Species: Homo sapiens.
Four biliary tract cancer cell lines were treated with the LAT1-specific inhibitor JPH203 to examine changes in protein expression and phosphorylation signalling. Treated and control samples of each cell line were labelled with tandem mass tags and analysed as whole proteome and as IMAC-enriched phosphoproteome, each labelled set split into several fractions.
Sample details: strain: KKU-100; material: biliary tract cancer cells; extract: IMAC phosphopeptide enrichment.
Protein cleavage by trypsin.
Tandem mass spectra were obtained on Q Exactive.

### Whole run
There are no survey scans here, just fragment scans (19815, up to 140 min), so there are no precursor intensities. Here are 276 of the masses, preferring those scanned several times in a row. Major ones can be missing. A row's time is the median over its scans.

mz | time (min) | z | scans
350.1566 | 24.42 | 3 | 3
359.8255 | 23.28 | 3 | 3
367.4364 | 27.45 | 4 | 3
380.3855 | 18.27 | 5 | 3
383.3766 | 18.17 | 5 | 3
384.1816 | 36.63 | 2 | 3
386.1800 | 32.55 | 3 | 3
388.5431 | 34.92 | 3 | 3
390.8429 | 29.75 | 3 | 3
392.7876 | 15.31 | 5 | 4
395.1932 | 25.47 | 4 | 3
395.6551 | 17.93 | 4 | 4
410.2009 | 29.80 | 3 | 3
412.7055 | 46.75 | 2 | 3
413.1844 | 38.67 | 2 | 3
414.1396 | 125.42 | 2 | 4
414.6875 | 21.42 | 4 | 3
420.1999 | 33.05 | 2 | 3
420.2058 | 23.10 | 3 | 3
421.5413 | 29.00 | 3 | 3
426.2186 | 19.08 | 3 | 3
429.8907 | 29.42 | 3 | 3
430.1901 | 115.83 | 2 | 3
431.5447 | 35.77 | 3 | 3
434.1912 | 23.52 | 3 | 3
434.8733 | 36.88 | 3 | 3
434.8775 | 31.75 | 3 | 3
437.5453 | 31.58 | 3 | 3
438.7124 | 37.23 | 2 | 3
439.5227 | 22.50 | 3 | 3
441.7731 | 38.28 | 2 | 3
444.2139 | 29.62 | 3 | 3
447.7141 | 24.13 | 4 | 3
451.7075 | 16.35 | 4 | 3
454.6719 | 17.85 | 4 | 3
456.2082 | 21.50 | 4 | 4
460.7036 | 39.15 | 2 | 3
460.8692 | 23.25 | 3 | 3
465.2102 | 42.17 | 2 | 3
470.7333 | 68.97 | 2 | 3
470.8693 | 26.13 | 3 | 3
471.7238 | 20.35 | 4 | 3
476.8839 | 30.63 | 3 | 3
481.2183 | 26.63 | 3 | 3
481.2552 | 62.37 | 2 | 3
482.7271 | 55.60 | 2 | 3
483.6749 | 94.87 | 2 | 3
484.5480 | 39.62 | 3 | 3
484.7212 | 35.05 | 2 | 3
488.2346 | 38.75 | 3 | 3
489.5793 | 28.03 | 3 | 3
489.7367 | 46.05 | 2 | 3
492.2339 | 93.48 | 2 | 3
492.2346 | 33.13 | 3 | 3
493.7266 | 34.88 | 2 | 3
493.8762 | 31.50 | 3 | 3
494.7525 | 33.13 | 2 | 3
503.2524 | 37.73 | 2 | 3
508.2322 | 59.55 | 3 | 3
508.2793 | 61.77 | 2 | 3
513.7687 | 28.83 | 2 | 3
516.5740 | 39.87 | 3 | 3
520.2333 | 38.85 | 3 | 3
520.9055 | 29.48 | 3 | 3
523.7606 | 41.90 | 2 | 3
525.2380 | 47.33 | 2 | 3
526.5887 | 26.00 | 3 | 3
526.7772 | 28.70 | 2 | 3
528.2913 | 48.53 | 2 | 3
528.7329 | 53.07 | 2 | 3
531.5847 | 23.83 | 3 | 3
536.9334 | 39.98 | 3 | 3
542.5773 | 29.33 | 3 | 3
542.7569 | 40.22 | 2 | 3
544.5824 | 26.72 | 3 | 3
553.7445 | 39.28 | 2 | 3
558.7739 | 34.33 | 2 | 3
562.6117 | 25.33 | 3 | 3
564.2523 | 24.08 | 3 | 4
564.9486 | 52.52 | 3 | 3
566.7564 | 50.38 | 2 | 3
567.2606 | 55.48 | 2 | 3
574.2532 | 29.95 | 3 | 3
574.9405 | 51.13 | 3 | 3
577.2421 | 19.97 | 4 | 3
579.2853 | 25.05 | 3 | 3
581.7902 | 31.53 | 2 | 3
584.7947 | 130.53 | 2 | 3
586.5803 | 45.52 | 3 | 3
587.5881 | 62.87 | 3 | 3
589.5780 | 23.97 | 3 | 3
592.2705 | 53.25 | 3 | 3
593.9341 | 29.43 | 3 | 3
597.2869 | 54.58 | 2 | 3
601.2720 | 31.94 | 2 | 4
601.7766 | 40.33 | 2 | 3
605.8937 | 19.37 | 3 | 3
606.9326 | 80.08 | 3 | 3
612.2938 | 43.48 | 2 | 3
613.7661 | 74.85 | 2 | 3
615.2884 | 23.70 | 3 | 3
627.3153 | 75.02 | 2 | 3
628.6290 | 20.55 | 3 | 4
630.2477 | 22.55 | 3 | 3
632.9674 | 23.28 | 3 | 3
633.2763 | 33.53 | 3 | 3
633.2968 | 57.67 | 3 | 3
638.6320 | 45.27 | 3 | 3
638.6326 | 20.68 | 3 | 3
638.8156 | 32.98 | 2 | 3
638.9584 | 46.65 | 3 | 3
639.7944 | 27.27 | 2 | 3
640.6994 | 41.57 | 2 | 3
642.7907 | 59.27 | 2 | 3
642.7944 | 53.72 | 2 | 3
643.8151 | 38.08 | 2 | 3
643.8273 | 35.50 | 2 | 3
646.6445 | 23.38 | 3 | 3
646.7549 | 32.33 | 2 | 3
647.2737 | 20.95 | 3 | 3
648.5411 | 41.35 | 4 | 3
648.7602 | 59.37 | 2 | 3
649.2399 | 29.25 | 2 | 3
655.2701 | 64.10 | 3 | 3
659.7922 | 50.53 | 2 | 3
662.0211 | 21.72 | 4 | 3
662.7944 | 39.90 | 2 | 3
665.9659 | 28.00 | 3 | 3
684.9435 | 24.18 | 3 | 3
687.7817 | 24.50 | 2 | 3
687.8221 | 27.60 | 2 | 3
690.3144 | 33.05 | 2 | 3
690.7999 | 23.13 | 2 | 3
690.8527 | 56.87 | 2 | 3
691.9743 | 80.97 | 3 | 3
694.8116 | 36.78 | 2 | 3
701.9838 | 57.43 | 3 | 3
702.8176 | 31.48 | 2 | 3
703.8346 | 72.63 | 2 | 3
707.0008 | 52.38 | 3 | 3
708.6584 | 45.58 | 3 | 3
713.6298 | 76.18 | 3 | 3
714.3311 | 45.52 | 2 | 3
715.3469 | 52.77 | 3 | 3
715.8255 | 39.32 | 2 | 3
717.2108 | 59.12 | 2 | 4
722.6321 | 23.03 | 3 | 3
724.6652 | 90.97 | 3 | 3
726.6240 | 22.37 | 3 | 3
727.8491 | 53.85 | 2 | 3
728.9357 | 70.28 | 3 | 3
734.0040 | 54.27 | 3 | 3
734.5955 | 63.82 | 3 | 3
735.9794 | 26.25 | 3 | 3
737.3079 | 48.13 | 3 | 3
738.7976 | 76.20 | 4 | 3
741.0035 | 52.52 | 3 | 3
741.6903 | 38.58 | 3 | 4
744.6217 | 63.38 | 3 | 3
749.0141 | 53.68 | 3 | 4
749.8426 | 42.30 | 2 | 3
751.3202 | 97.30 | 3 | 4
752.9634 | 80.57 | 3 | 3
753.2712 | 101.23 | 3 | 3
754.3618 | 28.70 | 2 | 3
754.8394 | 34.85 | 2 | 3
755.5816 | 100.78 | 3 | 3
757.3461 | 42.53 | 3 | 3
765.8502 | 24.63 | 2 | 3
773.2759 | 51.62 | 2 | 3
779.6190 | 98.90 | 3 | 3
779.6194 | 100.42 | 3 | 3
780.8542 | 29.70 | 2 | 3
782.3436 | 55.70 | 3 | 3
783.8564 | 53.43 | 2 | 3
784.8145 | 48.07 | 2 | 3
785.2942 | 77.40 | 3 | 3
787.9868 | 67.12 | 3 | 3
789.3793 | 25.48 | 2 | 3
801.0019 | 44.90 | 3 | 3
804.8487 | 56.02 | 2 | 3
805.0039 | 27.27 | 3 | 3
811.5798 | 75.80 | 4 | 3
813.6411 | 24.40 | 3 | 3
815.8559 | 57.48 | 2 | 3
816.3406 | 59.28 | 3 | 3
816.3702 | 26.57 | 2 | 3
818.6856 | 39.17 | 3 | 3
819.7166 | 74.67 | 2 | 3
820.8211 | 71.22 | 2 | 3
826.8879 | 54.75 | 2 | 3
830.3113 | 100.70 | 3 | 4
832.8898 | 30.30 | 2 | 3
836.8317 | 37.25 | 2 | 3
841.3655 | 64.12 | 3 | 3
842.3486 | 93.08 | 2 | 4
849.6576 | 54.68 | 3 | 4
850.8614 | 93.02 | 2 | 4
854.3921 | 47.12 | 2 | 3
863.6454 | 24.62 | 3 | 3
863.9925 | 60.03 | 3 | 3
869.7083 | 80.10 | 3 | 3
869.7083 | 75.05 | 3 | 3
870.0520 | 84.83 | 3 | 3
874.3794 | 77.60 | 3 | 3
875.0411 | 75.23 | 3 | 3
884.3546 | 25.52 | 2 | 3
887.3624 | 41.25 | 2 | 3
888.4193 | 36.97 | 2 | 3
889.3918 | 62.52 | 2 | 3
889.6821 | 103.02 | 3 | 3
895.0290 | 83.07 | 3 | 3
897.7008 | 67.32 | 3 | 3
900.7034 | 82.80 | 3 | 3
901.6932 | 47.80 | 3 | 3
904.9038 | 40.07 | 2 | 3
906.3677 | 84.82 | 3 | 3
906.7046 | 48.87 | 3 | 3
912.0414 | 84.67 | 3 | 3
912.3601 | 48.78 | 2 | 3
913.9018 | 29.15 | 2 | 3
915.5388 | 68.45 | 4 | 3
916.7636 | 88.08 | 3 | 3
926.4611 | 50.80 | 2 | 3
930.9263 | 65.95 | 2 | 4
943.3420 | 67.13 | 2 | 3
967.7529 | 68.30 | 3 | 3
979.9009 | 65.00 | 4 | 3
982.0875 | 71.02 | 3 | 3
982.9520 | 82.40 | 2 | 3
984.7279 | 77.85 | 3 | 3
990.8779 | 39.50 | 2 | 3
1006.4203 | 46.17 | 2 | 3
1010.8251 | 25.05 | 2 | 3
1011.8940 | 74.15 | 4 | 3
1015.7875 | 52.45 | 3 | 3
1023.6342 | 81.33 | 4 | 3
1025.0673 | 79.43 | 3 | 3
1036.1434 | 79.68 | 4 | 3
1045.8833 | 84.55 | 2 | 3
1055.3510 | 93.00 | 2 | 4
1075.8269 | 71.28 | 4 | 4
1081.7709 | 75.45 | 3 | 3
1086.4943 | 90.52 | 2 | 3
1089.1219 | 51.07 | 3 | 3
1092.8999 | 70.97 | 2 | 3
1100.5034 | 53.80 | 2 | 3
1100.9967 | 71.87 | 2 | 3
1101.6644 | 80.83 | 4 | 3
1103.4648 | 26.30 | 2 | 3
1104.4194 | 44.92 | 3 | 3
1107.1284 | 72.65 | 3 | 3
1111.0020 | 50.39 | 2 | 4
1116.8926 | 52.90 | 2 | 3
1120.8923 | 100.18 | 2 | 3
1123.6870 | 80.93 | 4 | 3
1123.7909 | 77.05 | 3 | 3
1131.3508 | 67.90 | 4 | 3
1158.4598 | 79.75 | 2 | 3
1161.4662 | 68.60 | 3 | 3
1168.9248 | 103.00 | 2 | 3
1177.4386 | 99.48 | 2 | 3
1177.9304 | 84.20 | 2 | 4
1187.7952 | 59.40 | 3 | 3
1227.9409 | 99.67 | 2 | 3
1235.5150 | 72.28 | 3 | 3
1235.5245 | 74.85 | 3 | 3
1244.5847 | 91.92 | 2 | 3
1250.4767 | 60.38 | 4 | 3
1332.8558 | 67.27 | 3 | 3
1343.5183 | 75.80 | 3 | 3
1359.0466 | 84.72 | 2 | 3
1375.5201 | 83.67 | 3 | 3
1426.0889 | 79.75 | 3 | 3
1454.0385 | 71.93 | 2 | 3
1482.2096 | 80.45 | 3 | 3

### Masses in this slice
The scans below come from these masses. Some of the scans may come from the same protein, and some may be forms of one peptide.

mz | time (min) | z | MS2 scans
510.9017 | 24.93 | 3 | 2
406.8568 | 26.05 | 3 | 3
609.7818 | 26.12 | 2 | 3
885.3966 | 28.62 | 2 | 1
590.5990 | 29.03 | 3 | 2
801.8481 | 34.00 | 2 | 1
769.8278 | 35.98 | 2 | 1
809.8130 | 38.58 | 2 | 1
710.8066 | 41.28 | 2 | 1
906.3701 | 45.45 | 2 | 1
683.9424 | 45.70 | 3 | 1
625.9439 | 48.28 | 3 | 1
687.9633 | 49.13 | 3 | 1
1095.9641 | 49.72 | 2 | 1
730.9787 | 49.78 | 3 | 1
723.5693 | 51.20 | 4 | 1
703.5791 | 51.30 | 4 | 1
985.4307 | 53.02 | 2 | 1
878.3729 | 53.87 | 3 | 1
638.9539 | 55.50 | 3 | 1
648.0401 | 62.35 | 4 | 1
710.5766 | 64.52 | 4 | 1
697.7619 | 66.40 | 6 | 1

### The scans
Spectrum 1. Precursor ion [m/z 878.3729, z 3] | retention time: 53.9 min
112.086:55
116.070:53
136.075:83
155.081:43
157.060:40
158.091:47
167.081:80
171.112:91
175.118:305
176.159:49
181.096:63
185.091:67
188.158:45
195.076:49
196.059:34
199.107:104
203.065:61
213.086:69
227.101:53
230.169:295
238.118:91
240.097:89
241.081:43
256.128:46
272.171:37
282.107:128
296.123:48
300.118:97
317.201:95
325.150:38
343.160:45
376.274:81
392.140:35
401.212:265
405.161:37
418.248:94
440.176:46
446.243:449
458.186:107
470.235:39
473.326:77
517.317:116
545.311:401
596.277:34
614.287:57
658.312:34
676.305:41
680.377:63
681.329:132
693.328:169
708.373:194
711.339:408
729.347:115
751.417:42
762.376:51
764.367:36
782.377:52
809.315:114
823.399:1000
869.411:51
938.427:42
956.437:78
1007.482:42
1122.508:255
Candidates, best first:
#1 (+229.16)-SEVYDPSDPTGSDSSAPGSS(+79.97)PER (90%)
#2 (+229.16)-SEVYDPSDPTGSDSSAPGS(+79.97)SPER (5%)
Source protein: PHD and RING finger domain-containing protein 1 (PHRF1, Q9P1Y6)
Peak identities for the leading candidate:
| m/z | ion |
|---|---|
| 112.09 | Imm-R-NH3 |
| 136.08 | Imm-Y |
| 155.08 | int(PG) |
| 158.09 | y1-NH3+ |
| 167.08 | int(PS-H2O) |
| 171.11 | int(PT-CO) |
| 175.12 | y1+ |
| 181.10 | int(PT-H2O) |
| 185.09 | int(PS) |
| 199.11 | int(PT) |
| 203.07 | int(SD) |
| 213.09 | int(DP) |
| 227.10 | int(PE) |
| 230.17 | intact tag |
| 238.12 | int(PTG-H2O) |
| 256.13 | int(PTG) |
| 282.11 | int(DPS-H2O) |
| 300.12 | int(DPS) |
| 317.20 | b1+ |
| 343.16 | int(PTGS) |
| 401.21 | y3+ |
| 405.16 | y7++ |
| 418.25 | a2+ |
| 446.24 | b2+ |
| 458.19 | int(PTGSD) |
| 470.24 | y4-H3PO4+ |
| 517.32 | a3+ |
| 545.31 | b3+ |
| 614.29 | y6-H3PO4+ |
| 680.38 | a4+ |
| 708.37 | b4+ |
| 711.34 | y7-H3PO4+ |
| 782.38 | y8-H3PO4+ |
| 809.32 | y7+ |
| 823.40 | b5+ |
| 869.41 | y9-H3PO4+ |
| 956.44 | y10-H3PO4+ |
| 1007.48 | b7+ |
| 1122.51 | b8+ |

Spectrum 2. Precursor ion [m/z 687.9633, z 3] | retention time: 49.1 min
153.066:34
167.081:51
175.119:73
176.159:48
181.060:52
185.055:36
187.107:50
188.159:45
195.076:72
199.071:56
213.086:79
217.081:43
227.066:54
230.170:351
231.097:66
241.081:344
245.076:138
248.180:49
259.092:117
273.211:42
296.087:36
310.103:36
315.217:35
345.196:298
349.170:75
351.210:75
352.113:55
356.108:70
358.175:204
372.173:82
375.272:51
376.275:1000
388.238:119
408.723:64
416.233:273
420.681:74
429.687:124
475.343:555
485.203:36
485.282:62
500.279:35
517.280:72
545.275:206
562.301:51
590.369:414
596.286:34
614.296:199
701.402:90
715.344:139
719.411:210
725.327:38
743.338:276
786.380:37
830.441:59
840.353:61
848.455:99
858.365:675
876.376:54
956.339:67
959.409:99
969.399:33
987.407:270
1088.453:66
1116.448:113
Candidates, best first:
#1 (+229.16)-DAES(+79.97)EDEEEEDVK(+229.16) (99%)
Source protein: Nucleophosmin (NPM1, P06748)
Peak identities:
| m/z | ion |
|---|---|
| 217.08 | int(ED-CO) |
| 227.07 | int(ED-H2O) |
| 230.17 | intact tag |
| 231.10 | int(EE-CO) |
| 241.08 | int(EE-H2O) |
| 245.08 | int(ED) |
| 259.09 | int(EE) |
| 345.20 | b1+ |
| 376.28 | y1+ |
| 388.24 | a2+ |
| 416.23 | b2+ |
| 475.34 | y2+ |
| 517.28 | a3+ |
| 545.28 | b3+ |
| 590.37 | y3+ |
| 614.30 | b4-H3PO4+ |
| 701.40 | y4-H2O+ |
| 719.41 | y4+ |
| 743.34 | b5-H3PO4+ |
| 830.44 | y5-H2O+ |
| 848.46 | y5+ |
| 858.37 | b6-H3PO4+ |
| 956.34 | b6+ |
| 987.41 | b7-H3PO4+ |
| 1116.45 | b8-H3PO4+ |

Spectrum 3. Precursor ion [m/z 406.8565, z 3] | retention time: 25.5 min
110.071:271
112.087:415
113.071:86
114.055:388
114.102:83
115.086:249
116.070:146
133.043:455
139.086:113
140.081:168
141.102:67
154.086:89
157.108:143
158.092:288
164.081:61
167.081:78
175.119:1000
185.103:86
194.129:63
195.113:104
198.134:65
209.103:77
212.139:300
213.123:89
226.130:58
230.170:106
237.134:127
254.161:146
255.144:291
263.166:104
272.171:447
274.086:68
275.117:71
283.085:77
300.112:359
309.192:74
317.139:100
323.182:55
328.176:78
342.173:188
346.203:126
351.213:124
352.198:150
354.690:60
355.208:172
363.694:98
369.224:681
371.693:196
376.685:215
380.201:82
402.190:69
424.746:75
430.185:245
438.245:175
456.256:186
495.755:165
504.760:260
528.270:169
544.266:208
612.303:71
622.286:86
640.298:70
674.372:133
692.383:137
Candidates, best first:
#1 (+42.01)-AC(+57.02)RPRS(+79.97)PPR (99%)
Source protein: Histone RNA hairpin-binding protein (SLBP, Q14493)
Peak identities:
| m/z | ion |
|---|---|
| 112.09 | Imm-R-NH3 |
| 114.06 | b1+ |
| 133.04 | Imm-C(cam) |
| 157.11 | y1-H2O+ |
| 158.09 | y1-NH3+ |
| 175.12 | y1+ |
| 254.16 | y2-H2O+ |
| 255.14 | y2-NH3+ |
| 272.17 | y2+ |
| 274.09 | b2+ |
| 342.17 | b5++ |
| 346.20 | y6-H3PO4++ |
| 351.21 | y3-H2O+ |
| 352.20 | y3-NH3+ |
| 369.22 | y3+ |
| 376.69 | b6-H3PO4++ |
| 402.19 | a3+ |
| 430.19 | b3+ |
| 438.25 | y4-H3PO4+ |

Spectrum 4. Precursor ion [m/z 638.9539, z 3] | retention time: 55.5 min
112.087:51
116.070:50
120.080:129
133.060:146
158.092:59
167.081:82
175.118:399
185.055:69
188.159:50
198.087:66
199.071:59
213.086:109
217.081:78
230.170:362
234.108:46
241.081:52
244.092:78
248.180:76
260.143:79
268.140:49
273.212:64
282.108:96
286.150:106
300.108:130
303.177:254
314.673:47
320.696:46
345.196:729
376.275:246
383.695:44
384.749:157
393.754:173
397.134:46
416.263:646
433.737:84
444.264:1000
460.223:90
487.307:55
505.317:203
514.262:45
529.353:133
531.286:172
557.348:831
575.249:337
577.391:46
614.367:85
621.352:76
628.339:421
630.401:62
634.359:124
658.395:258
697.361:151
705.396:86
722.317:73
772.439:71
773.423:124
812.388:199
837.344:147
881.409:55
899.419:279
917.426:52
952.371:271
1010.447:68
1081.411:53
Candidates, best first:
#1 (+229.16)-DDDFDDEEAEEK(+229.16) (99%)
Source protein: Nucleophosmin (NPM1, P06748)
Peak identities:
| m/z | ion |
|---|---|
| 120.08 | Imm-F |
| 230.17 | intact tag |
| 345.20 | b1+ |
| 376.28 | y1+ |
| 460.22 | b2+ |
| 487.31 | y2-H2O+ |
| 505.32 | y2+ |
| 575.25 | b3+ |
| 634.36 | y3+ |
| 705.40 | y4+ |
| 722.32 | b4+ |
| 837.34 | b5+ |
| 952.37 | b6+ |
| 1081.41 | b7+ |

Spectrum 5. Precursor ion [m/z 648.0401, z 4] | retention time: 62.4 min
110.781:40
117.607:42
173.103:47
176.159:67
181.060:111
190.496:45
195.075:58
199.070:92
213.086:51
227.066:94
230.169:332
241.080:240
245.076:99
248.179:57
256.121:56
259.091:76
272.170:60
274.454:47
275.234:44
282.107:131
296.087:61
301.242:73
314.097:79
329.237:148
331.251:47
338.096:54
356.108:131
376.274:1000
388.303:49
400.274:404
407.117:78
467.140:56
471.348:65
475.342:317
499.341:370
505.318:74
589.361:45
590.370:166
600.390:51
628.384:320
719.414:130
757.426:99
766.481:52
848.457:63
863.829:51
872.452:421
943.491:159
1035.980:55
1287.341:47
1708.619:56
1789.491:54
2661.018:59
Relative to scan 2, this peptide measures about 527.26 Da heavier. The peaks in common include that scan's y1+, y2+, y3+, y4+ and y5+. Shifted by that mass: scan 2's b1+ to 872.45 (b6+ here), b2+ to 943.49 (b7+ here).
Candidates, best first:
#1 (+229.16)-VAVEEDAES(+79.97)EDEEEEDVK(+229.16) (99%)
Source protein: Nucleophosmin (NPM1, P06748)
Peak identities:
| m/z | ion |
|---|---|
| 227.07 | int(ED-H2O) |
| 230.17 | intact tag |
| 241.08 | int(EE-H2O) |
| 245.08 | int(ED) |
| 259.09 | int(EE) |
| 301.24 | a1+ |
| 329.24 | b1+ |
| 376.27 | y1+ |
| 400.27 | b2+ |
| 471.35 | a3+ |
| 475.34 | y2+ |
| 499.34 | b3+ |
| 590.37 | y3+ |
| 600.39 | a4+ |
| 628.38 | b4+ |
| 719.41 | y4+ |
| 757.43 | b5+ |
| 848.46 | y5+ |
| 872.45 | b6+ |
| 943.49 | b7+ |

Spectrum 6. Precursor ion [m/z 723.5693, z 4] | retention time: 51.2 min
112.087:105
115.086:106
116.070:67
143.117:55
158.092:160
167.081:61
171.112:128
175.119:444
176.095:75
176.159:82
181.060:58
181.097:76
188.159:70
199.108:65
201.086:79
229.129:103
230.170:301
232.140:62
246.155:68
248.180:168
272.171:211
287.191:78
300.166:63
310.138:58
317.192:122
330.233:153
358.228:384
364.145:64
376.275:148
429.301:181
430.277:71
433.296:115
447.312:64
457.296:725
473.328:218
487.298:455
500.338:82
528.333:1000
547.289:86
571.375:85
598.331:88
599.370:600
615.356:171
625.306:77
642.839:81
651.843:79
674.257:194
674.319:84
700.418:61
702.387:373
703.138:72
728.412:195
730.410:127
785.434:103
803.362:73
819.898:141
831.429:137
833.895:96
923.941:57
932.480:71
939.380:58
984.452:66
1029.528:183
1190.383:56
Candidates, best first:
#1 (+229.16)-GAVAAEGAS(+79.97)DT(+79.97)EREEPTESQGLAAR (98%)
Source protein: PHD and RING finger domain-containing protein 1 (PHRF1, Q9P1Y6)
Peak identities:
| m/z | ion |
|---|---|
| 112.09 | Imm-R-NH3 |
| 143.12 | int(AV-CO) |
| 158.09 | y1-NH3+ |
| 171.11 | int(AV) |
| 175.12 | y1+ |
| 181.10 | int(PT-H2O) |
| 199.11 | int(PT) |
| 201.09 | int(AE) |
| 229.13 | y2-NH3+ |
| 230.17 | intact tag |
| 246.16 | y2+ |
| 287.19 | b1+ |
| 300.17 | y3-NH3+ |
| 317.19 | y3+ |
| 330.23 | a2+ |
| 358.23 | b2+ |
| 429.30 | a3+ |
| 430.28 | y4+ |
| 457.30 | b3+ |
| 487.30 | y5+ |
| 500.34 | a4+ |
| 528.33 | b4+ |
| 571.38 | a5+ |
| 598.33 | y6-NH3+ |
| 599.37 | b5+ |
| 615.36 | y6+ |
| 700.42 | a6+ |
| 702.39 | y7+ |
| 728.41 | b6+ |
| 785.43 | b7+ |
| 831.43 | y8+ |
| 932.48 | y9+ |
| 1029.53 | y10+ |

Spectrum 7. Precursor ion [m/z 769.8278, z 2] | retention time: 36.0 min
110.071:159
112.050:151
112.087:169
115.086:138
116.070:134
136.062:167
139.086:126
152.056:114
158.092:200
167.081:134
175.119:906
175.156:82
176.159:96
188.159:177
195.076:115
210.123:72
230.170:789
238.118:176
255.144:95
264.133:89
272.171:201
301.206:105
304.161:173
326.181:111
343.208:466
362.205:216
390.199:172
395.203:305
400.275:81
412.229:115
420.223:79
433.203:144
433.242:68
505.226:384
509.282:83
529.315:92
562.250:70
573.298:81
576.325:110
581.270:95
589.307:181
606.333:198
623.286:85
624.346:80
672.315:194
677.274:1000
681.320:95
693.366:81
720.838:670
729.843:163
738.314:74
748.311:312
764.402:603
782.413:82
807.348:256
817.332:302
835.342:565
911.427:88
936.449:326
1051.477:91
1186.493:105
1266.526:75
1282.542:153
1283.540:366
Candidates, best first:
#1 (+229.16)-C(+57.02)DGDASPPS(+79.97)PAR (98%)
Source protein: Histone RNA hairpin-binding protein (SLBP, Q14493)
Peak identities:
| m/z | ion |
|---|---|
| 112.09 | Imm-R-NH3 |
| 158.09 | y1-NH3+ |
| 175.12 | y1+ |
| 230.17 | intact tag |
| 326.18 | y3-NH3+ |
| 343.21 | y3+ |
| 362.21 | a1+ |
| 390.20 | b1+ |
| 412.23 | y4-H3PO4+ |
| 505.23 | b2+ |
| 509.28 | y5-H3PO4+ |
| 562.25 | b3+ |
| 606.33 | y6-H3PO4+ |
| 677.27 | b4+ |
| 693.37 | y7-H3PO4+ |
| 720.84 | prec-H3PO4++ |
| 748.31 | b5+ |
| 764.40 | y8-H3PO4+ |
| 807.35 | a6+ |
| 817.33 | b6-H2O+ |
| 835.34 | b6+ |
| 936.45 | y10-H3PO4+ |
| 1051.48 | y11-H3PO4+ |

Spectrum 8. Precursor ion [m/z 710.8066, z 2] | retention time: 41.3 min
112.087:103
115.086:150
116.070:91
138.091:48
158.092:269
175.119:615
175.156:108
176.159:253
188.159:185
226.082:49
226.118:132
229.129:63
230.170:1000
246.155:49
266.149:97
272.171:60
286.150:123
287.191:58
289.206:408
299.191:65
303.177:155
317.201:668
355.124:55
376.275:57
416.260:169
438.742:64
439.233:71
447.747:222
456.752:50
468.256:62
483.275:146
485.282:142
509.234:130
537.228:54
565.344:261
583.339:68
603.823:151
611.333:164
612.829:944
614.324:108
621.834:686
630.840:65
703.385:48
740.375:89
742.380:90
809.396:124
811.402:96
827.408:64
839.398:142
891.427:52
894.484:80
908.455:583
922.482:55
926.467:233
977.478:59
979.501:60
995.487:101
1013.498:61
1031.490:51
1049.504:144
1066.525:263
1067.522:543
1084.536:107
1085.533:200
Candidates, best first:
#1 (+229.16)-SPS(+79.97)QES(+79.97)IGAR (65%)
#2 (+229.16)-S(+79.97)PSQES(+79.97)IGAR (35%)
Source protein: Caskin-2 (CASKIN2, Q8WXE0)
Peak identities for the leading candidate:
| m/z | ion |
|---|---|
| 112.09 | Imm-R-NH3 |
| 158.09 | y1-NH3+ |
| 175.12 | y1+ |
| 229.13 | y2-NH3+ |
| 230.17 | intact tag |
| 246.16 | y2+ |
| 286.15 | y3-NH3+ |
| 289.21 | a1+ |
| 303.18 | y3+ |
| 317.20 | b1+ |
| 416.26 | y4+ |
| 483.28 | b3-H3PO4+ |
| 485.28 | y5-H3PO4+ |
| 611.33 | b4-H3PO4+ |
| 614.32 | y6-H3PO4+ |
| 740.38 | b5-H3PO4+ |
| 742.38 | y7-H3PO4+ |

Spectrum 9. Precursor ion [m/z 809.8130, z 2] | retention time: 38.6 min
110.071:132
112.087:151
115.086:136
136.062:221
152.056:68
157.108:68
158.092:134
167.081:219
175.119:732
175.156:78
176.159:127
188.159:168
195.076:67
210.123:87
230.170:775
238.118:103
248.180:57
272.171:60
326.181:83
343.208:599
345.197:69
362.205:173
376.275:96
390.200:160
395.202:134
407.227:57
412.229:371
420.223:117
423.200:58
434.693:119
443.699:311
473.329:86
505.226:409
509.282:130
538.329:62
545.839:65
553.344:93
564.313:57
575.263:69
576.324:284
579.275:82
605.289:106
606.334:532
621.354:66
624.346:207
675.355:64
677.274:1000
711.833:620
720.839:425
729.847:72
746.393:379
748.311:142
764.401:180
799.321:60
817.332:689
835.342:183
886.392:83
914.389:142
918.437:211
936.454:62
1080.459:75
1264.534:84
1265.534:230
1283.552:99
Compared with scan 7, this peptide measures about 79.97 Da heavier. The peaks in common include scan 7's b1+, b2+, b4+, b5+, y1+ and y3+.
Candidates, best first:
#1 (+229.16)-C(+57.02)DGDAS(+79.97)PPS(+79.97)PAR (99%)
Source protein: Histone RNA hairpin-binding protein (SLBP, Q14493)
Peak identities:
| m/z | ion |
|---|---|
| 112.09 | Imm-R-NH3 |
| 157.11 | y1-H2O+ |
| 158.09 | y1-NH3+ |
| 175.12 | y1+ |
| 230.17 | intact tag |
| 326.18 | y3-NH3+ |
| 343.21 | y3+ |
| 362.21 | a1+ |
| 390.20 | b1+ |
| 412.23 | y4-H3PO4+ |
| 505.23 | b2+ |
| 509.28 | y5-H3PO4+ |
| 606.33 | y6-H3PO4+ |
| 677.27 | b4+ |
| 748.31 | b5+ |
| 817.33 | b6-H3PO4+ |
| 914.39 | b7-H3PO4+ |

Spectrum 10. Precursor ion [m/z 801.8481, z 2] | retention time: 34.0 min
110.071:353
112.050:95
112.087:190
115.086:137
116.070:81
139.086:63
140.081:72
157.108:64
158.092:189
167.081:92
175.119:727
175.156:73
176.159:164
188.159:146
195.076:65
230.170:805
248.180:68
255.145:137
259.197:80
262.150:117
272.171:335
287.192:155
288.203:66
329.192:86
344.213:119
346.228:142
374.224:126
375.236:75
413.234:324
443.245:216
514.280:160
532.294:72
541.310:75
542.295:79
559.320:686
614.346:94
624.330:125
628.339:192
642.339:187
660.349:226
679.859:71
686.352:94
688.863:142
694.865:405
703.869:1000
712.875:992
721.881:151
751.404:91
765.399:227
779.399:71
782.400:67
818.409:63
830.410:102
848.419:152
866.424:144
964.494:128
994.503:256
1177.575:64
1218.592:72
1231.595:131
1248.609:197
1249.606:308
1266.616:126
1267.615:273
Candidates, best first:
#1 (+229.16)-GSS(+79.97)AQHS(+79.97)PSSLR (98%)
Source protein: Endonuclease/exonuclease/phosphatase family domain-containing protein 1 (EEPD1, Q7L9B9)
Peak identities:
| m/z | ion |
|---|---|
| 110.07 | Imm-H |
| 112.09 | Imm-R-NH3 |
| 157.11 | y1-H2O+ |
| 158.09 | y1-NH3+ |
| 175.12 | y1+ |
| 230.17 | intact tag |
| 259.20 | a1+ |
| 287.19 | b1+ |
| 288.20 | y2+ |
| 346.23 | a2+ |
| 374.22 | b2+ |
| 375.24 | y3+ |
| 443.25 | b3-H3PO4+ |
| 514.28 | b4-H3PO4+ |
| 541.31 | y5-H2O+ |
| 542.30 | y5-NH3+ |
| 559.32 | y5+ |
| 628.34 | y6-H3PO4+ |
| 642.34 | b5-H3PO4+ |
| 765.40 | y7-H3PO4+ |
| 779.40 | b6-H3PO4+ |
| 964.49 | y9-H3PO4+ |

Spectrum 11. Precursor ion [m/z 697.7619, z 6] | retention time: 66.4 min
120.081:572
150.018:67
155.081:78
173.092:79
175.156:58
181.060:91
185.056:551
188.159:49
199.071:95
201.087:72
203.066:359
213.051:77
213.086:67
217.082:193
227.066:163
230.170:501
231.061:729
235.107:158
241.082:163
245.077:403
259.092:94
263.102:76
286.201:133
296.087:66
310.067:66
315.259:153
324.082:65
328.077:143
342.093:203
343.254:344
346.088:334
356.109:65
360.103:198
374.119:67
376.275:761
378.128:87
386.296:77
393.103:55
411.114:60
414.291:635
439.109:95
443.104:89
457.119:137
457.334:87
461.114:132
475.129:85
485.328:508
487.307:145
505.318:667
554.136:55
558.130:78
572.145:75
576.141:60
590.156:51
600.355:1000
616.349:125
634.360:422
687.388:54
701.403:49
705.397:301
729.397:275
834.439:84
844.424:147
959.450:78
Against scan 4, the neutral mass is about 2266.69 Da heavier. Recurring here: scan 4's y1+, y2+, y3+ and y4+.
Candidates, best first:
#1 (+229.16)-LAADEDDDDDDEEDDDEDDDDDDFDDEEAEEK(+229.16) (90%)
Source protein: Nucleophosmin (NPM1, P06748)
Peak identities:
| m/z | ion |
|---|---|
| 120.08 | Imm-F |
| 173.09 | int(EA-CO) |
| 201.09 | int(EA) |
| 203.07 | int(DD-CO) |
| 217.08 | int(DE-CO) |
| 227.07 | int(DE-H2O) |
| 230.17 | intact tag |
| 231.06 | int(DD) |
| 235.11 | int(DF-CO) |
| 241.08 | int(EE-H2O) |
| 245.08 | int(DE) |
| 259.09 | int(EE) |
| 263.10 | int(DF) |
| 315.26 | a1+ |
| 342.09 | int(DED-H2O) |
| 343.25 | b1+ |
| 346.09 | int(DDD) |
| 356.11 | int(DEE-H2O) |
| 360.10 | int(DED) |
| 374.12 | int(DEE) |
| 376.28 | y1+ |
| 378.13 | int(DDF) |
| 386.30 | a2+ |
| 414.29 | b2+ |
| 457.33 | a3+ |
| 461.11 | int(DDDD) |
| 475.13 | int(DEDD) |
| 485.33 | b3+ |
| 487.31 | y2-H2O+ |
| 505.32 | y2+ |
| 600.36 | b4+ |
| 616.35 | y3-H2O+ |
| 634.36 | y3+ |
| 687.39 | y4-H2O+ |
| 701.40 | a5+ |
| 705.40 | y4+ |
| 729.40 | b5+ |
| 834.44 | y5+ |
| 844.42 | b6+ |
| 959.45 | b7+ |

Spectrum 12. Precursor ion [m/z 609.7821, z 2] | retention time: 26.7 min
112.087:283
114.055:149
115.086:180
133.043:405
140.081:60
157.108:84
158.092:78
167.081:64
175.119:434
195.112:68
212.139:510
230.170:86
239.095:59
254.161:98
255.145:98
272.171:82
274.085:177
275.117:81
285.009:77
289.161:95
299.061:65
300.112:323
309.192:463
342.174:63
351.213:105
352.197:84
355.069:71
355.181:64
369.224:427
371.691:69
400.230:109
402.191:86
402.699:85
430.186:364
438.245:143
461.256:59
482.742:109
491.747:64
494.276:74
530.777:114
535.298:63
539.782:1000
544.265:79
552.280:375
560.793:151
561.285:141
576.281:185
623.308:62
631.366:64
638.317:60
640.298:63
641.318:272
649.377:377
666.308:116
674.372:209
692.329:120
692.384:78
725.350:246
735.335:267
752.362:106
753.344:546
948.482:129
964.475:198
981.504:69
The same neutral mass as scan 3, in a different charge state. Shared peaks include scan 3's b1+, b2+, b3+, b5++, y1+, y2+ and y3+.
Candidates, best first:
#1 (+42.01)-AC(+57.02)RPRS(+79.97)PPR (99%)
Source protein: Histone RNA hairpin-binding protein (SLBP, Q14493)
Peak identities:
| m/z | ion |
|---|---|
| 112.09 | Imm-R-NH3 |
| 114.06 | b1+ |
| 133.04 | Imm-C(cam) |
| 157.11 | y1-H2O+ |
| 158.09 | y1-NH3+ |
| 175.12 | y1+ |
| 254.16 | y2-H2O+ |
| 255.15 | y2-NH3+ |
| 272.17 | y2+ |
| 274.09 | b2+ |
| 342.17 | b5++ |
| 351.21 | y3-H2O+ |
| 352.20 | y3-NH3+ |
| 369.22 | y3+ |
| 402.19 | a3+ |
| 430.19 | b3+ |
| 438.25 | y4-H3PO4+ |
| 560.79 | prec-H3PO4++ |
| 666.31 | b5-NH3+ |
| 692.33 | y5+ |
| 752.36 | b6-H3PO4+ |

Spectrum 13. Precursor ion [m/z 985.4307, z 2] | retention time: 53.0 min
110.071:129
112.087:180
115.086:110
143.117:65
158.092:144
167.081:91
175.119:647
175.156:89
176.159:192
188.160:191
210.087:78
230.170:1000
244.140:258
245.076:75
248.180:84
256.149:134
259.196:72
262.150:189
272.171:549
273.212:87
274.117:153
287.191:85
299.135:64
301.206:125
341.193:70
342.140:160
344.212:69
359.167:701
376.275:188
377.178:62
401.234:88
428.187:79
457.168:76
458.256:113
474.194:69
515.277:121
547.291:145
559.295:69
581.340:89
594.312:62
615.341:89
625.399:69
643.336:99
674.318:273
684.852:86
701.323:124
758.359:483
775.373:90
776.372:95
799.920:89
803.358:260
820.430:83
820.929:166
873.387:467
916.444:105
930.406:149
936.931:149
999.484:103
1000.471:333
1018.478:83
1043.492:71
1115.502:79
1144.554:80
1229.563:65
Candidates, best first:
#1 (+229.16)-GGGGGQDNGLEGLGNDS(+79.97)R with an M+1 precursor (90%)
Source protein: U1 small nuclear ribonucleoprotein 70 kDa (SNRNP70, P08621)
Peak identities:
| m/z | ion |
|---|---|
| 112.09 | Imm-R-NH3 |
| 158.09 | y1-NH3+ |
| 175.12 | y1+ |
| 230.17 | intact tag |
| 244.14 | y2-H3PO4+ |
| 259.20 | a1+ |
| 287.19 | b1+ |
| 344.21 | b2+ |
| 359.17 | y3-H3PO4+ |
| 401.23 | b3+ |
| 458.26 | b4+ |
| 515.28 | b5+ |
| 615.34 | a6+ |
| 643.34 | b6+ |
| 758.36 | b7+ |
| 999.48 | y10-H3PO4+ |

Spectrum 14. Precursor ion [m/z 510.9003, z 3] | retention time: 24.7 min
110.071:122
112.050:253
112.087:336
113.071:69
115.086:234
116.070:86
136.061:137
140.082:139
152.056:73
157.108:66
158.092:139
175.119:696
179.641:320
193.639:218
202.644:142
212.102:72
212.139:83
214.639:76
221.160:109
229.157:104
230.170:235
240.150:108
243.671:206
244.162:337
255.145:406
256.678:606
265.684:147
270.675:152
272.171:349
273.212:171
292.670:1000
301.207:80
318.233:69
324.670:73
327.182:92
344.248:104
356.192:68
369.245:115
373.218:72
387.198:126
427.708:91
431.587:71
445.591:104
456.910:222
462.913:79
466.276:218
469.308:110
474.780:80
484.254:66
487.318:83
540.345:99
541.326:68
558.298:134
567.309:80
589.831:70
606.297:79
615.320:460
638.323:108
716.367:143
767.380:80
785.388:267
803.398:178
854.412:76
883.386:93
Candidates, best first:
#1 (+229.16)-RPGFS(+79.97)PT(+79.97)SHR (35%)
#2 another sequence or form (65%)
Source protein: General transcription factor 3C polypeptide 2 (GTF3C2, Q8WUA4), if the peptide is right
Peak identities:
| m/z | ion |
|---|---|
| 110.07 | Imm-H |
| 112.09 | Imm-R-NH3 |
| 157.11 | y1-H2O+ |
| 158.09 | y1-NH3+ |
| 175.12 | y1+ |
| 193.64 | b1++ |
| 230.17 | intact tag |
| 270.68 | b3++ |
| 427.71 | b5++ |
| 540.35 | b3+ |
| 854.41 | b5+ |

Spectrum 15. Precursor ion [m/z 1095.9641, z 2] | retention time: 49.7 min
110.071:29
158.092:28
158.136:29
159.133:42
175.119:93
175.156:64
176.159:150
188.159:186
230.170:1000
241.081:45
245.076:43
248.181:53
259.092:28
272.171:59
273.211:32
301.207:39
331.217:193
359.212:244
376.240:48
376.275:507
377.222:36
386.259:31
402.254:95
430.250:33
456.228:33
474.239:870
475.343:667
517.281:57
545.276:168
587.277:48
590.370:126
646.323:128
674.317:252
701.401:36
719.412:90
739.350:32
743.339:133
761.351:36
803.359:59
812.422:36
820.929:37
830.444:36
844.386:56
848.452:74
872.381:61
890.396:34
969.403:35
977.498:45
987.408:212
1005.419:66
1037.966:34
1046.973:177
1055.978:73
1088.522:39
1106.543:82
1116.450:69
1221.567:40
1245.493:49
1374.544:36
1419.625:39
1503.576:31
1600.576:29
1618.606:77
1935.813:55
Against scan 2, this peptide measures about 129.05 Da heavier. Recurring here: that scan's y1+, y2+, y3+, y4+ and y5+. Shifted by that mass: scan 2's b1+ to 474.24 (b2+ here), b2+ to 545.28 (b3+ here), b3+ to 674.32 (b4+ here).
Candidates, best first:
#1 (+229.16)-EDAES(+79.97)EDEEEEDVK(+229.16) (99%)
Source protein: Nucleophosmin (NPM1, P06748)
Peak identities:
| m/z | ion |
|---|---|
| 230.17 | intact tag |
| 241.08 | int(EE-H2O) |
| 245.08 | int(ED) |
| 259.09 | int(EE) |
| 331.22 | a1+ |
| 359.21 | b1+ |
| 376.28 | y1+ |
| 456.23 | b2-H2O+ |
| 474.24 | b2+ |
| 475.34 | y2+ |
| 517.28 | a3+ |
| 545.28 | b3+ |
| 590.37 | y3+ |
| 646.32 | a4+ |
| 674.32 | b4+ |
| 701.40 | y4-H2O+ |
| 719.41 | y4+ |
| 743.34 | b5-H3PO4+ |
| 830.44 | y5-H2O+ |
| 848.45 | y5+ |
| 872.38 | b6-H3PO4+ |
| 977.50 | y6+ |
| 987.41 | b7-H3PO4+ |
| 1046.97 | prec-H3PO4++ |
| 1088.52 | y7-H2O+ |
| 1106.54 | y7+ |
| 1116.45 | b8-H3PO4+ |
| 1221.57 | y8+ |
| 1245.49 | b9-H3PO4+ |
| 1374.54 | b10-H3PO4+ |
| 1419.63 | y10-H3PO4+ |
| 1503.58 | b11-H3PO4+ |
| 1618.61 | b12-H3PO4+ |

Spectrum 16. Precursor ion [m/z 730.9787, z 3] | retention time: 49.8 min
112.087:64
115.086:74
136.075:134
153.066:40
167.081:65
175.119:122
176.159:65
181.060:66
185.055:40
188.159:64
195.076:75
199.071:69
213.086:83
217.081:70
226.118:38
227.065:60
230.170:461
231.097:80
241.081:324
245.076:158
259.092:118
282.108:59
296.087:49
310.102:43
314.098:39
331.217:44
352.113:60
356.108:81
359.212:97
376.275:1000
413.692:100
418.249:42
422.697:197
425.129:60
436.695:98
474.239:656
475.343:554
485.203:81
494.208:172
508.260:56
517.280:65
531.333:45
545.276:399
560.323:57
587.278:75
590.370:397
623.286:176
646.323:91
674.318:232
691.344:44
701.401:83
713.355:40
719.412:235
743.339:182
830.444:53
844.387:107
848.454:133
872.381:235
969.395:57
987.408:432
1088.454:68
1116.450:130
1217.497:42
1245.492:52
The same neutral mass as scan 15, at another charge and at about the same time. Recurring here: scan 15's b2+, b3+, b4+, y1+, y2+, y3+, y4+ and y5+.
Candidates, best first:
#1 (+229.16)-EDAES(+79.97)EDEEEEDVK(+229.16) (99%)
Source protein: Nucleophosmin (NPM1, P06748)
Peak identities:
| m/z | ion |
|---|---|
| 217.08 | int(ED-CO) |
| 227.07 | int(ED-H2O) |
| 230.17 | intact tag |
| 231.10 | int(EE-CO) |
| 241.08 | int(EE-H2O) |
| 245.08 | int(ED) |
| 259.09 | int(EE) |
| 331.22 | a1+ |
| 359.21 | b1+ |
| 376.28 | y1+ |
| 474.24 | b2+ |
| 475.34 | y2+ |
| 517.28 | a3+ |
| 545.28 | b3+ |
| 590.37 | y3+ |
| 646.32 | a4+ |
| 674.32 | b4+ |
| 701.40 | y4-H2O+ |
| 719.41 | y4+ |
| 743.34 | b5-H3PO4+ |
| 830.44 | y5-H2O+ |
| 848.45 | y5+ |
| 872.38 | b6-H3PO4+ |
| 987.41 | b7-H3PO4+ |
| 1116.45 | b8-H3PO4+ |
| 1245.49 | b9-H3PO4+ |

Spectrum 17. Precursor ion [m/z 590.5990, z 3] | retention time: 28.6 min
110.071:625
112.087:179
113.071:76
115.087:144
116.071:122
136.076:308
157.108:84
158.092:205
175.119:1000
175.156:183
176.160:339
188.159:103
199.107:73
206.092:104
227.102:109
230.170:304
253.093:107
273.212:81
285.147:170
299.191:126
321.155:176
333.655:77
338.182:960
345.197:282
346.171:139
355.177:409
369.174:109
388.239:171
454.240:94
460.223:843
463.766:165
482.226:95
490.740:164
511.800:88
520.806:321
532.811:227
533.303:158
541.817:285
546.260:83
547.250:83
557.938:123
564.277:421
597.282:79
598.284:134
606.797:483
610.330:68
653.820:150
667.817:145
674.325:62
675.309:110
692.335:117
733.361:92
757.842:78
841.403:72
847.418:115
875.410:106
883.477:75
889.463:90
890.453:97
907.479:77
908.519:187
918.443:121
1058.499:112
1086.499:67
Candidates, best first:
#1 (+229.16)-DDHS(+79.97)ASRQPEYR (99%)
Source protein: Periphilin-1 (PPHLN1, Q8NEY8)
Peak identities:
| m/z | ion |
|---|---|
| 110.07 | Imm-H |
| 112.09 | Imm-R-NH3 |
| 136.08 | Imm-Y |
| 157.11 | y1-H2O+ |
| 158.09 | y1-NH3+ |
| 175.12 | y1+ |
| 199.11 | int(PE-CO) |
| 227.10 | int(PE) |
| 230.17 | intact tag |
| 253.09 | int(DH) |
| 321.16 | y2-NH3+ |
| 333.66 | b4-H3PO4++ |
| 338.18 | y2+ |
| 345.20 | b1+ |
| 369.17 | b5-H3PO4++ |
| 460.22 | b2+ |
| 490.74 | b7-H3PO4++ |
| 547.25 | y4-NH3+ |
| 557.94 | prec-H3PO4+++ |
| 564.28 | y4+ |
| 597.28 | b3+ |
| 606.80 | y10-H3PO4++ |
| 667.82 | b10-H3PO4++ |
| 674.33 | y5-H2O+ |
| 675.31 | y5-NH3+ |
| 692.34 | y5+ |
| 918.44 | y7-NH3+ |

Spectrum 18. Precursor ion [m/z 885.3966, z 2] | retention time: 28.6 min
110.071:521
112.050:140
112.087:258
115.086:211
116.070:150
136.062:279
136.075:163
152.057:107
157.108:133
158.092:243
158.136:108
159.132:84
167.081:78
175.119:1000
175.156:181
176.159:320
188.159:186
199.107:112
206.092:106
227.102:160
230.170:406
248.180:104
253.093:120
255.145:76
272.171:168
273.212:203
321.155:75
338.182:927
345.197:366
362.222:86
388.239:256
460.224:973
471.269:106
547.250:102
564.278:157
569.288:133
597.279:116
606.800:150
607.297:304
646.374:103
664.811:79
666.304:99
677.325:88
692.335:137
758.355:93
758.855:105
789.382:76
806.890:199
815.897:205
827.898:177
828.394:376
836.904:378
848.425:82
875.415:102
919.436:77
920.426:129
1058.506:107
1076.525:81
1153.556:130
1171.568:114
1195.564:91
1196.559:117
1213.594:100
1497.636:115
Same neutral mass as scan 17, at another charge and at about the same time. A modification may sit on another residue here, which would move the fragments between the two sites. The peaks in common include that scan's b1+, b2+, b3+, y1+, y2+, y4+ and y5+.
Candidates, best first:
#1 (+229.16)-DDHSAS(+79.97)RQPEYR (60%)
#2 (+229.16)-DDHS(+79.97)ASRQPEYR (40%)
Source protein: Periphilin-1 (PPHLN1, Q8NEY8)
Peak identities for the leading candidate:
| m/z | ion |
|---|---|
| 110.07 | Imm-H |
| 112.09 | Imm-R-NH3 |
| 136.08 | Imm-Y |
| 157.11 | y1-H2O+ |
| 158.09 | y1-NH3+ |
| 175.12 | y1+ |
| 199.11 | int(PE-CO) |
| 227.10 | int(PE) |
| 230.17 | intact tag |
| 253.09 | int(DH) |
| 321.16 | y2-NH3+ |
| 338.18 | y2+ |
| 345.20 | b1+ |
| 460.22 | b2+ |
| 547.25 | y4-NH3+ |
| 564.28 | y4+ |
| 569.29 | a3+ |
| 597.28 | b3+ |
| 606.80 | y10-H3PO4++ |
| 666.30 | b4-H2O+ |
| 692.34 | y5+ |

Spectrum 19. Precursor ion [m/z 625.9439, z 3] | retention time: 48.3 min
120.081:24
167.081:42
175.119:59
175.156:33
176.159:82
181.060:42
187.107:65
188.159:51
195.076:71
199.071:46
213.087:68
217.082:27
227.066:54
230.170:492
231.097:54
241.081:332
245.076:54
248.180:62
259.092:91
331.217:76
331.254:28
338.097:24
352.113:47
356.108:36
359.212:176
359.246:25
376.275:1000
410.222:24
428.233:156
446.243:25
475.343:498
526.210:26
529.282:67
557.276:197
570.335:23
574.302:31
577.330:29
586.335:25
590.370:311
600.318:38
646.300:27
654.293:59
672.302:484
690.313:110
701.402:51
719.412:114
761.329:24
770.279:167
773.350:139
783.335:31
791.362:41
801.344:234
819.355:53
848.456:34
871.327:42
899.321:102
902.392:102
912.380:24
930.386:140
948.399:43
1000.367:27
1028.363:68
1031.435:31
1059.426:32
Compared with scan 2, the neutral mass is about 186.06 Da lighter. The peaks in common include that scan's y1+, y2+, y3+, y4+ and y5+. Moved by the same mass: scan 2's b3+ to 359.21 (b1+ here), b6+ to 770.28 (b4+ here).
Candidates, best first:
#1 (+229.16)-ES(+79.97)EDEEEEDVK(+229.16) (99%)
Source protein: Nucleophosmin (NPM1, P06748)
Peak identities:
| m/z | ion |
|---|---|
| 217.08 | int(ED-CO) |
| 227.07 | int(ED-H2O) |
| 230.17 | intact tag |
| 231.10 | int(EE-CO) |
| 241.08 | int(EE-H2O) |
| 245.08 | int(ED) |
| 259.09 | int(EE) |
| 331.22 | a1+ |
| 359.21 | b1+ |
| 359.25 | y1-NH3+ |
| 376.28 | y1+ |
| 428.23 | b2-H3PO4+ |
| 475.34 | y2+ |
| 526.21 | b2+ |
| 557.28 | b3-H3PO4+ |
| 590.37 | y3+ |
| 672.30 | b4-H3PO4+ |
| 701.40 | y4-H2O+ |
| 719.41 | y4+ |
| 770.28 | b4+ |
| 801.34 | b5-H3PO4+ |
| 848.46 | y5+ |
| 871.33 | a5+ |
| 899.32 | b5+ |
| 930.39 | b6-H3PO4+ |
| 1000.37 | a6+ |
| 1028.36 | b6+ |
| 1059.43 | b7-H3PO4+ |

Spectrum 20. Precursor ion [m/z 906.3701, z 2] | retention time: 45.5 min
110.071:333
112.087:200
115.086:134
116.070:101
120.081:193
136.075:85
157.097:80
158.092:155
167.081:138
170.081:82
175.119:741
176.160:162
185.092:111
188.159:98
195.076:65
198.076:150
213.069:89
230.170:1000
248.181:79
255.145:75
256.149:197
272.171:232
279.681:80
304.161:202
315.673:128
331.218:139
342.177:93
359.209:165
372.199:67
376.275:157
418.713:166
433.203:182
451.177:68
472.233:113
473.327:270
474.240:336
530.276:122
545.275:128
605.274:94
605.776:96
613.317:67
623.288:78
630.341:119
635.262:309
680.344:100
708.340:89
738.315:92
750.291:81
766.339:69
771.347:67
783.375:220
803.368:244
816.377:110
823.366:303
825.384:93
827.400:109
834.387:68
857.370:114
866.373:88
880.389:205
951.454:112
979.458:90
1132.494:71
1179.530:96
Candidates, best first:
#1 (+229.16)-EDAYDGVTS(+79.97)ENM(+15.99)R (70%)
#2 (+229.16)-EDAYDGVT(+79.97)SENM(+15.99)R (25%)
Source protein: Transmembrane protein 106B (TMEM106B, Q9NUM4)
Peak identities for the leading candidate:
| m/z | ion |
|---|---|
| 112.09 | Imm-R-NH3 |
| 136.08 | Imm-Y |
| 158.09 | y1-NH3+ |
| 175.12 | y1+ |
| 230.17 | intact tag |
| 331.22 | a1+ |
| 359.21 | b1+ |
| 372.20 | y3-CH4SO+ |
| 474.24 | b2+ |
| 545.28 | b3+ |
| 680.34 | a4+ |
| 708.34 | b4+ |
| 823.37 | b5+ |
| 880.39 | b6+ |
| 979.46 | b7+ |

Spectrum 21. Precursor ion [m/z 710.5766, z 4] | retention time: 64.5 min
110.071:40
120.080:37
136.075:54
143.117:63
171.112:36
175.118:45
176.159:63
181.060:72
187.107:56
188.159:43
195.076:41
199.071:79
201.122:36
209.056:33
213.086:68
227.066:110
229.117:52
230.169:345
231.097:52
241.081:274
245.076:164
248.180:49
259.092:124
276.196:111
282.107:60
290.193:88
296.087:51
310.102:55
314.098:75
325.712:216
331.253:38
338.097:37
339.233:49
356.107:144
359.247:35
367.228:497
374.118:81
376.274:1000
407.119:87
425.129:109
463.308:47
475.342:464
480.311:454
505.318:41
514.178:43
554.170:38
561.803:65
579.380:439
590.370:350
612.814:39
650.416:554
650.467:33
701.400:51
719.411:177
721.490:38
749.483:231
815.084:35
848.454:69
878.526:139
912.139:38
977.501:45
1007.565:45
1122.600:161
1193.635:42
Against scan 5, this peptide measures about 250.15 Da heavier. Recurring here: that scan's y1+, y2+, y3+, y4+ and y5+. Moved by the same mass: that scan's b1+ to 579.38 (b3+ here), b2+ to 650.42 (b4+ here), b3+ to 749.48 (b5+ here), b4+ to 878.53 (b6+ here), b5+ to 1007.57 (b7+ here).
Candidates, best first:
#1 (+229.16)-HLVAVEEDAES(+79.97)EDEEEEDVK(+229.16) (99%)
Source protein: Nucleophosmin (NPM1, P06748)
Peak identities:
| m/z | ion |
|---|---|
| 110.07 | Imm-H |
| 143.12 | int(VA-CO) |
| 171.11 | int(VA) |
| 201.12 | int(VE-CO) |
| 227.07 | int(ED-H2O) |
| 229.12 | int(VE) |
| 230.17 | intact tag |
| 231.10 | int(EE-CO) |
| 241.08 | int(EE-H2O) |
| 245.08 | int(ED) |
| 259.09 | int(EE) |
| 290.19 | b3++ |
| 325.71 | b4++ |
| 339.23 | a1+ |
| 356.11 | int(EED-H2O) |
| 359.25 | y1-NH3+ |
| 367.23 | b1+ |
| 374.12 | int(EED) |
| 376.27 | y1+ |
| 475.34 | y2+ |
| 480.31 | b2+ |
| 561.80 | b8++ |
| 579.38 | b3+ |
| 590.37 | y3+ |
| 650.42 | b4+ |
| 701.40 | y4-H2O+ |
| 719.41 | y4+ |
| 721.49 | a5+ |
| 749.48 | b5+ |
| 848.45 | y5+ |
| 878.53 | b6+ |
| 977.50 | y6+ |
| 1007.57 | b7+ |
| 1122.60 | b8+ |
| 1193.64 | b9+ |

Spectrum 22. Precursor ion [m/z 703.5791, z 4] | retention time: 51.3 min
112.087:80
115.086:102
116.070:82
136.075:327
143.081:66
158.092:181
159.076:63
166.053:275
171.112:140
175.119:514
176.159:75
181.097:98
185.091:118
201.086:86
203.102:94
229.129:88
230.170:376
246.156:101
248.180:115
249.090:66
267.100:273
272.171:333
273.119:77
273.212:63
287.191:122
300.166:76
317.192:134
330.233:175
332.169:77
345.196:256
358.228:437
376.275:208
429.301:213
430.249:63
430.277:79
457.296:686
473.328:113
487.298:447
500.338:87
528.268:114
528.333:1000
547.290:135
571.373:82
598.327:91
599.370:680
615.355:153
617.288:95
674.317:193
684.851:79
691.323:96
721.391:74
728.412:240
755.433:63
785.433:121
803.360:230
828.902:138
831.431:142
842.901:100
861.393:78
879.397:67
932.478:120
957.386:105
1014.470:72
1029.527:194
Relative to scan 6, this peptide measures about 79.96 Da lighter. Shared peaks include scan 6's y2+, y3+, y4+, y5+, y6+, y8+, y9+ and y10+.
Candidates, best first:
#1 (+229.16)-GAVAAEGAS(+79.97)DTEREEPTESQGLAAR (70%)
#2 (+229.16)-GAVAAEGASDT(+79.97)EREEPTESQGLAAR (30%)
Source protein: PHD and RING finger domain-containing protein 1 (PHRF1, Q9P1Y6)
Peak identities for the leading candidate:
| m/z | ion |
|---|---|
| 112.09 | Imm-R-NH3 |
| 115.09 | int(AA-CO) |
| 143.08 | int(AA) |
| 158.09 | y1-NH3+ |
| 171.11 | int(AV) |
| 175.12 | y1+ |
| 201.09 | int(AE) |
| 229.13 | y2-NH3+ |
| 230.17 | intact tag |
| 246.16 | y2+ |
| 273.12 | int(SQG) |
| 287.19 | b1+ |
| 300.17 | y3-NH3+ |
| 317.19 | y3+ |
| 330.23 | a2+ |
| 358.23 | b2+ |
| 429.30 | a3+ |
| 430.28 | y4+ |
| 457.30 | b3+ |
| 487.30 | y5+ |
| 500.34 | a4+ |
| 528.33 | b4+ |
| 571.37 | a5+ |
| 598.33 | y6-NH3+ |
| 599.37 | b5+ |
| 615.36 | y6+ |
| 728.41 | b6+ |
| 785.43 | b7+ |
| 831.43 | y8+ |
| 842.90 | b15-H3PO4++ |
| 932.48 | y9+ |
| 1029.53 | y10+ |

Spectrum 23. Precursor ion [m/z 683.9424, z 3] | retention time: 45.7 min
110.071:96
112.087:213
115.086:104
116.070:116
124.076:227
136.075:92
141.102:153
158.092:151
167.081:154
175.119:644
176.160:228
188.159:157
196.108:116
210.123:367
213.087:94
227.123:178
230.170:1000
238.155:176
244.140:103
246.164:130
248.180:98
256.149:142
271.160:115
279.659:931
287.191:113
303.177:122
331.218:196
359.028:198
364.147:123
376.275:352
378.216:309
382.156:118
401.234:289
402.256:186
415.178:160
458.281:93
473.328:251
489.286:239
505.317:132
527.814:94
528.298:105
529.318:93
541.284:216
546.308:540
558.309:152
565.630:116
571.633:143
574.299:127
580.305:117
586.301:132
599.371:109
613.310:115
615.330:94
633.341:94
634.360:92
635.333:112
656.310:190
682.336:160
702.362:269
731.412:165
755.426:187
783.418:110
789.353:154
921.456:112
Candidates, best first:
#1 (+229.16)-GNPDS(+79.97)VSNT(+79.97)PEMEQR (55%)
#2 (+229.16)-GNPDSVS(+79.97)NT(+79.97)PEMEQR (20%)
#3 (+229.16)-GNPDS(+79.97)VS(+79.97)NTPEMEQR (15%)
Source protein: Nuclear valosin-containing protein-like (NVL, O15381)
Peak identities for the leading candidate:
| m/z | ion |
|---|---|
| 112.09 | Imm-R-NH3 |
| 158.09 | y1-NH3+ |
| 175.12 | y1+ |
| 230.17 | intact tag |
| 287.19 | b1+ |
| 303.18 | y2+ |
| 401.23 | b2+ |
| 613.31 | b4+ |
| 682.34 | b5-H3PO4+ |
| 789.35 | y6+ |

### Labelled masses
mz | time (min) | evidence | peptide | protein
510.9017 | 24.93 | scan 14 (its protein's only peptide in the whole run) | (+229.16)-RPGFS(+79.97)PT(+79.97)SHR (only a guess) | GTF3C2, if the peptide is right (rests on one peptide)
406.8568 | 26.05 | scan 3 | (+42.01)-AC(+57.02)RPRS(+79.97)PPR | SLBP
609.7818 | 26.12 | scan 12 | (+42.01)-AC(+57.02)RPRS(+79.97)PPR | SLBP
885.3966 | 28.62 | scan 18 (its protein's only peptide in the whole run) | (+229.16)-DDHSAS(+79.97)RQPEYR (site uncertain) | PPHLN1 (rests on one peptide)
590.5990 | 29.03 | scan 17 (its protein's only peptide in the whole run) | (+229.16)-DDHS(+79.97)ASRQPEYR | PPHLN1 (rests on one peptide)
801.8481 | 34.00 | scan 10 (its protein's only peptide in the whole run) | (+229.16)-GSS(+79.97)AQHS(+79.97)PSSLR | EEPD1 (rests on one peptide)
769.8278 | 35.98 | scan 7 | (+229.16)-C(+57.02)DGDASPPS(+79.97)PAR | SLBP
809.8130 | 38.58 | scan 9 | (+229.16)-C(+57.02)DGDAS(+79.97)PPS(+79.97)PAR | SLBP
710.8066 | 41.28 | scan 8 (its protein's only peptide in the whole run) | (+229.16)-SPS(+79.97)QES(+79.97)IGAR (site uncertain) | CASKIN2 (rests on one peptide)
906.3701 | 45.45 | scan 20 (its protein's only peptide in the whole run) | (+229.16)-EDAYDGVTS(+79.97)ENM(+15.99)R (site uncertain) | TMEM106B (rests on one peptide)
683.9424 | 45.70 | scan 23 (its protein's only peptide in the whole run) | (+229.16)-GNPDS(+79.97)VSNT(+79.97)PEMEQR (site uncertain) | NVL (rests on one peptide)
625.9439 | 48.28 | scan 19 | (+229.16)-ES(+79.97)EDEEEEDVK(+229.16) | NPM1
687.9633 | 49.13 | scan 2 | (+229.16)-DAES(+79.97)EDEEEEDVK(+229.16) | NPM1
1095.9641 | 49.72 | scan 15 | (+229.16)-EDAES(+79.97)EDEEEEDVK(+229.16) | NPM1
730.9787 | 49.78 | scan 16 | (+229.16)-EDAES(+79.97)EDEEEEDVK(+229.16) | NPM1
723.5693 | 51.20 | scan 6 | (+229.16)-GAVAAEGAS(+79.97)DT(+79.97)EREEPTESQGLAAR | PHRF1
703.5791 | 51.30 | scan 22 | (+229.16)-GAVAAEGAS(+79.97)DTEREEPTESQGLAAR (site uncertain) | PHRF1
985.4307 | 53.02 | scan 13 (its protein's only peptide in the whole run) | (+229.16)-GGGGGQDNGLEGLGNDS(+79.97)R with an M+1 precursor | SNRNP70 (rests on one peptide)
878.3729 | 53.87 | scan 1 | (+229.16)-SEVYDPSDPTGSDSSAPGSS(+79.97)PER (site uncertain) | PHRF1
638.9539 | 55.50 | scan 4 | (+229.16)-DDDFDDEEAEEK(+229.16) | NPM1
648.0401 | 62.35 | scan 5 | (+229.16)-VAVEEDAES(+79.97)EDEEEEDVK(+229.16) | NPM1
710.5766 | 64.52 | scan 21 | (+229.16)-HLVAVEEDAES(+79.97)EDEEEEDVK(+229.16) | NPM1
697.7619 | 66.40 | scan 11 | (+229.16)-LAADEDDDDDDEEDDDEDDDDDDFDDEEAEEK(+229.16) | NPM1

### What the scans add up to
- Scans 1, 6 and 22: 2 peptides of PHD and RING finger domain-containing protein 1 (PHRF1, Q9P1Y6). These scans cover residues 827-849 and 907-931 of its 1649 residues.
- Scans 2, 4, 5, 11, 15, 16, 19 and 21: 7 peptides of Nucleophosmin (NPM1, P06748). These scans cover residues 115-134 and 158-189 of its 294 residues.
- Scans 3, 7, 9 and 12: 2 peptides of Histone RNA hairpin-binding protein (SLBP, Q14493). These scans cover residues 2-10 and 15-26 of its 270 residues.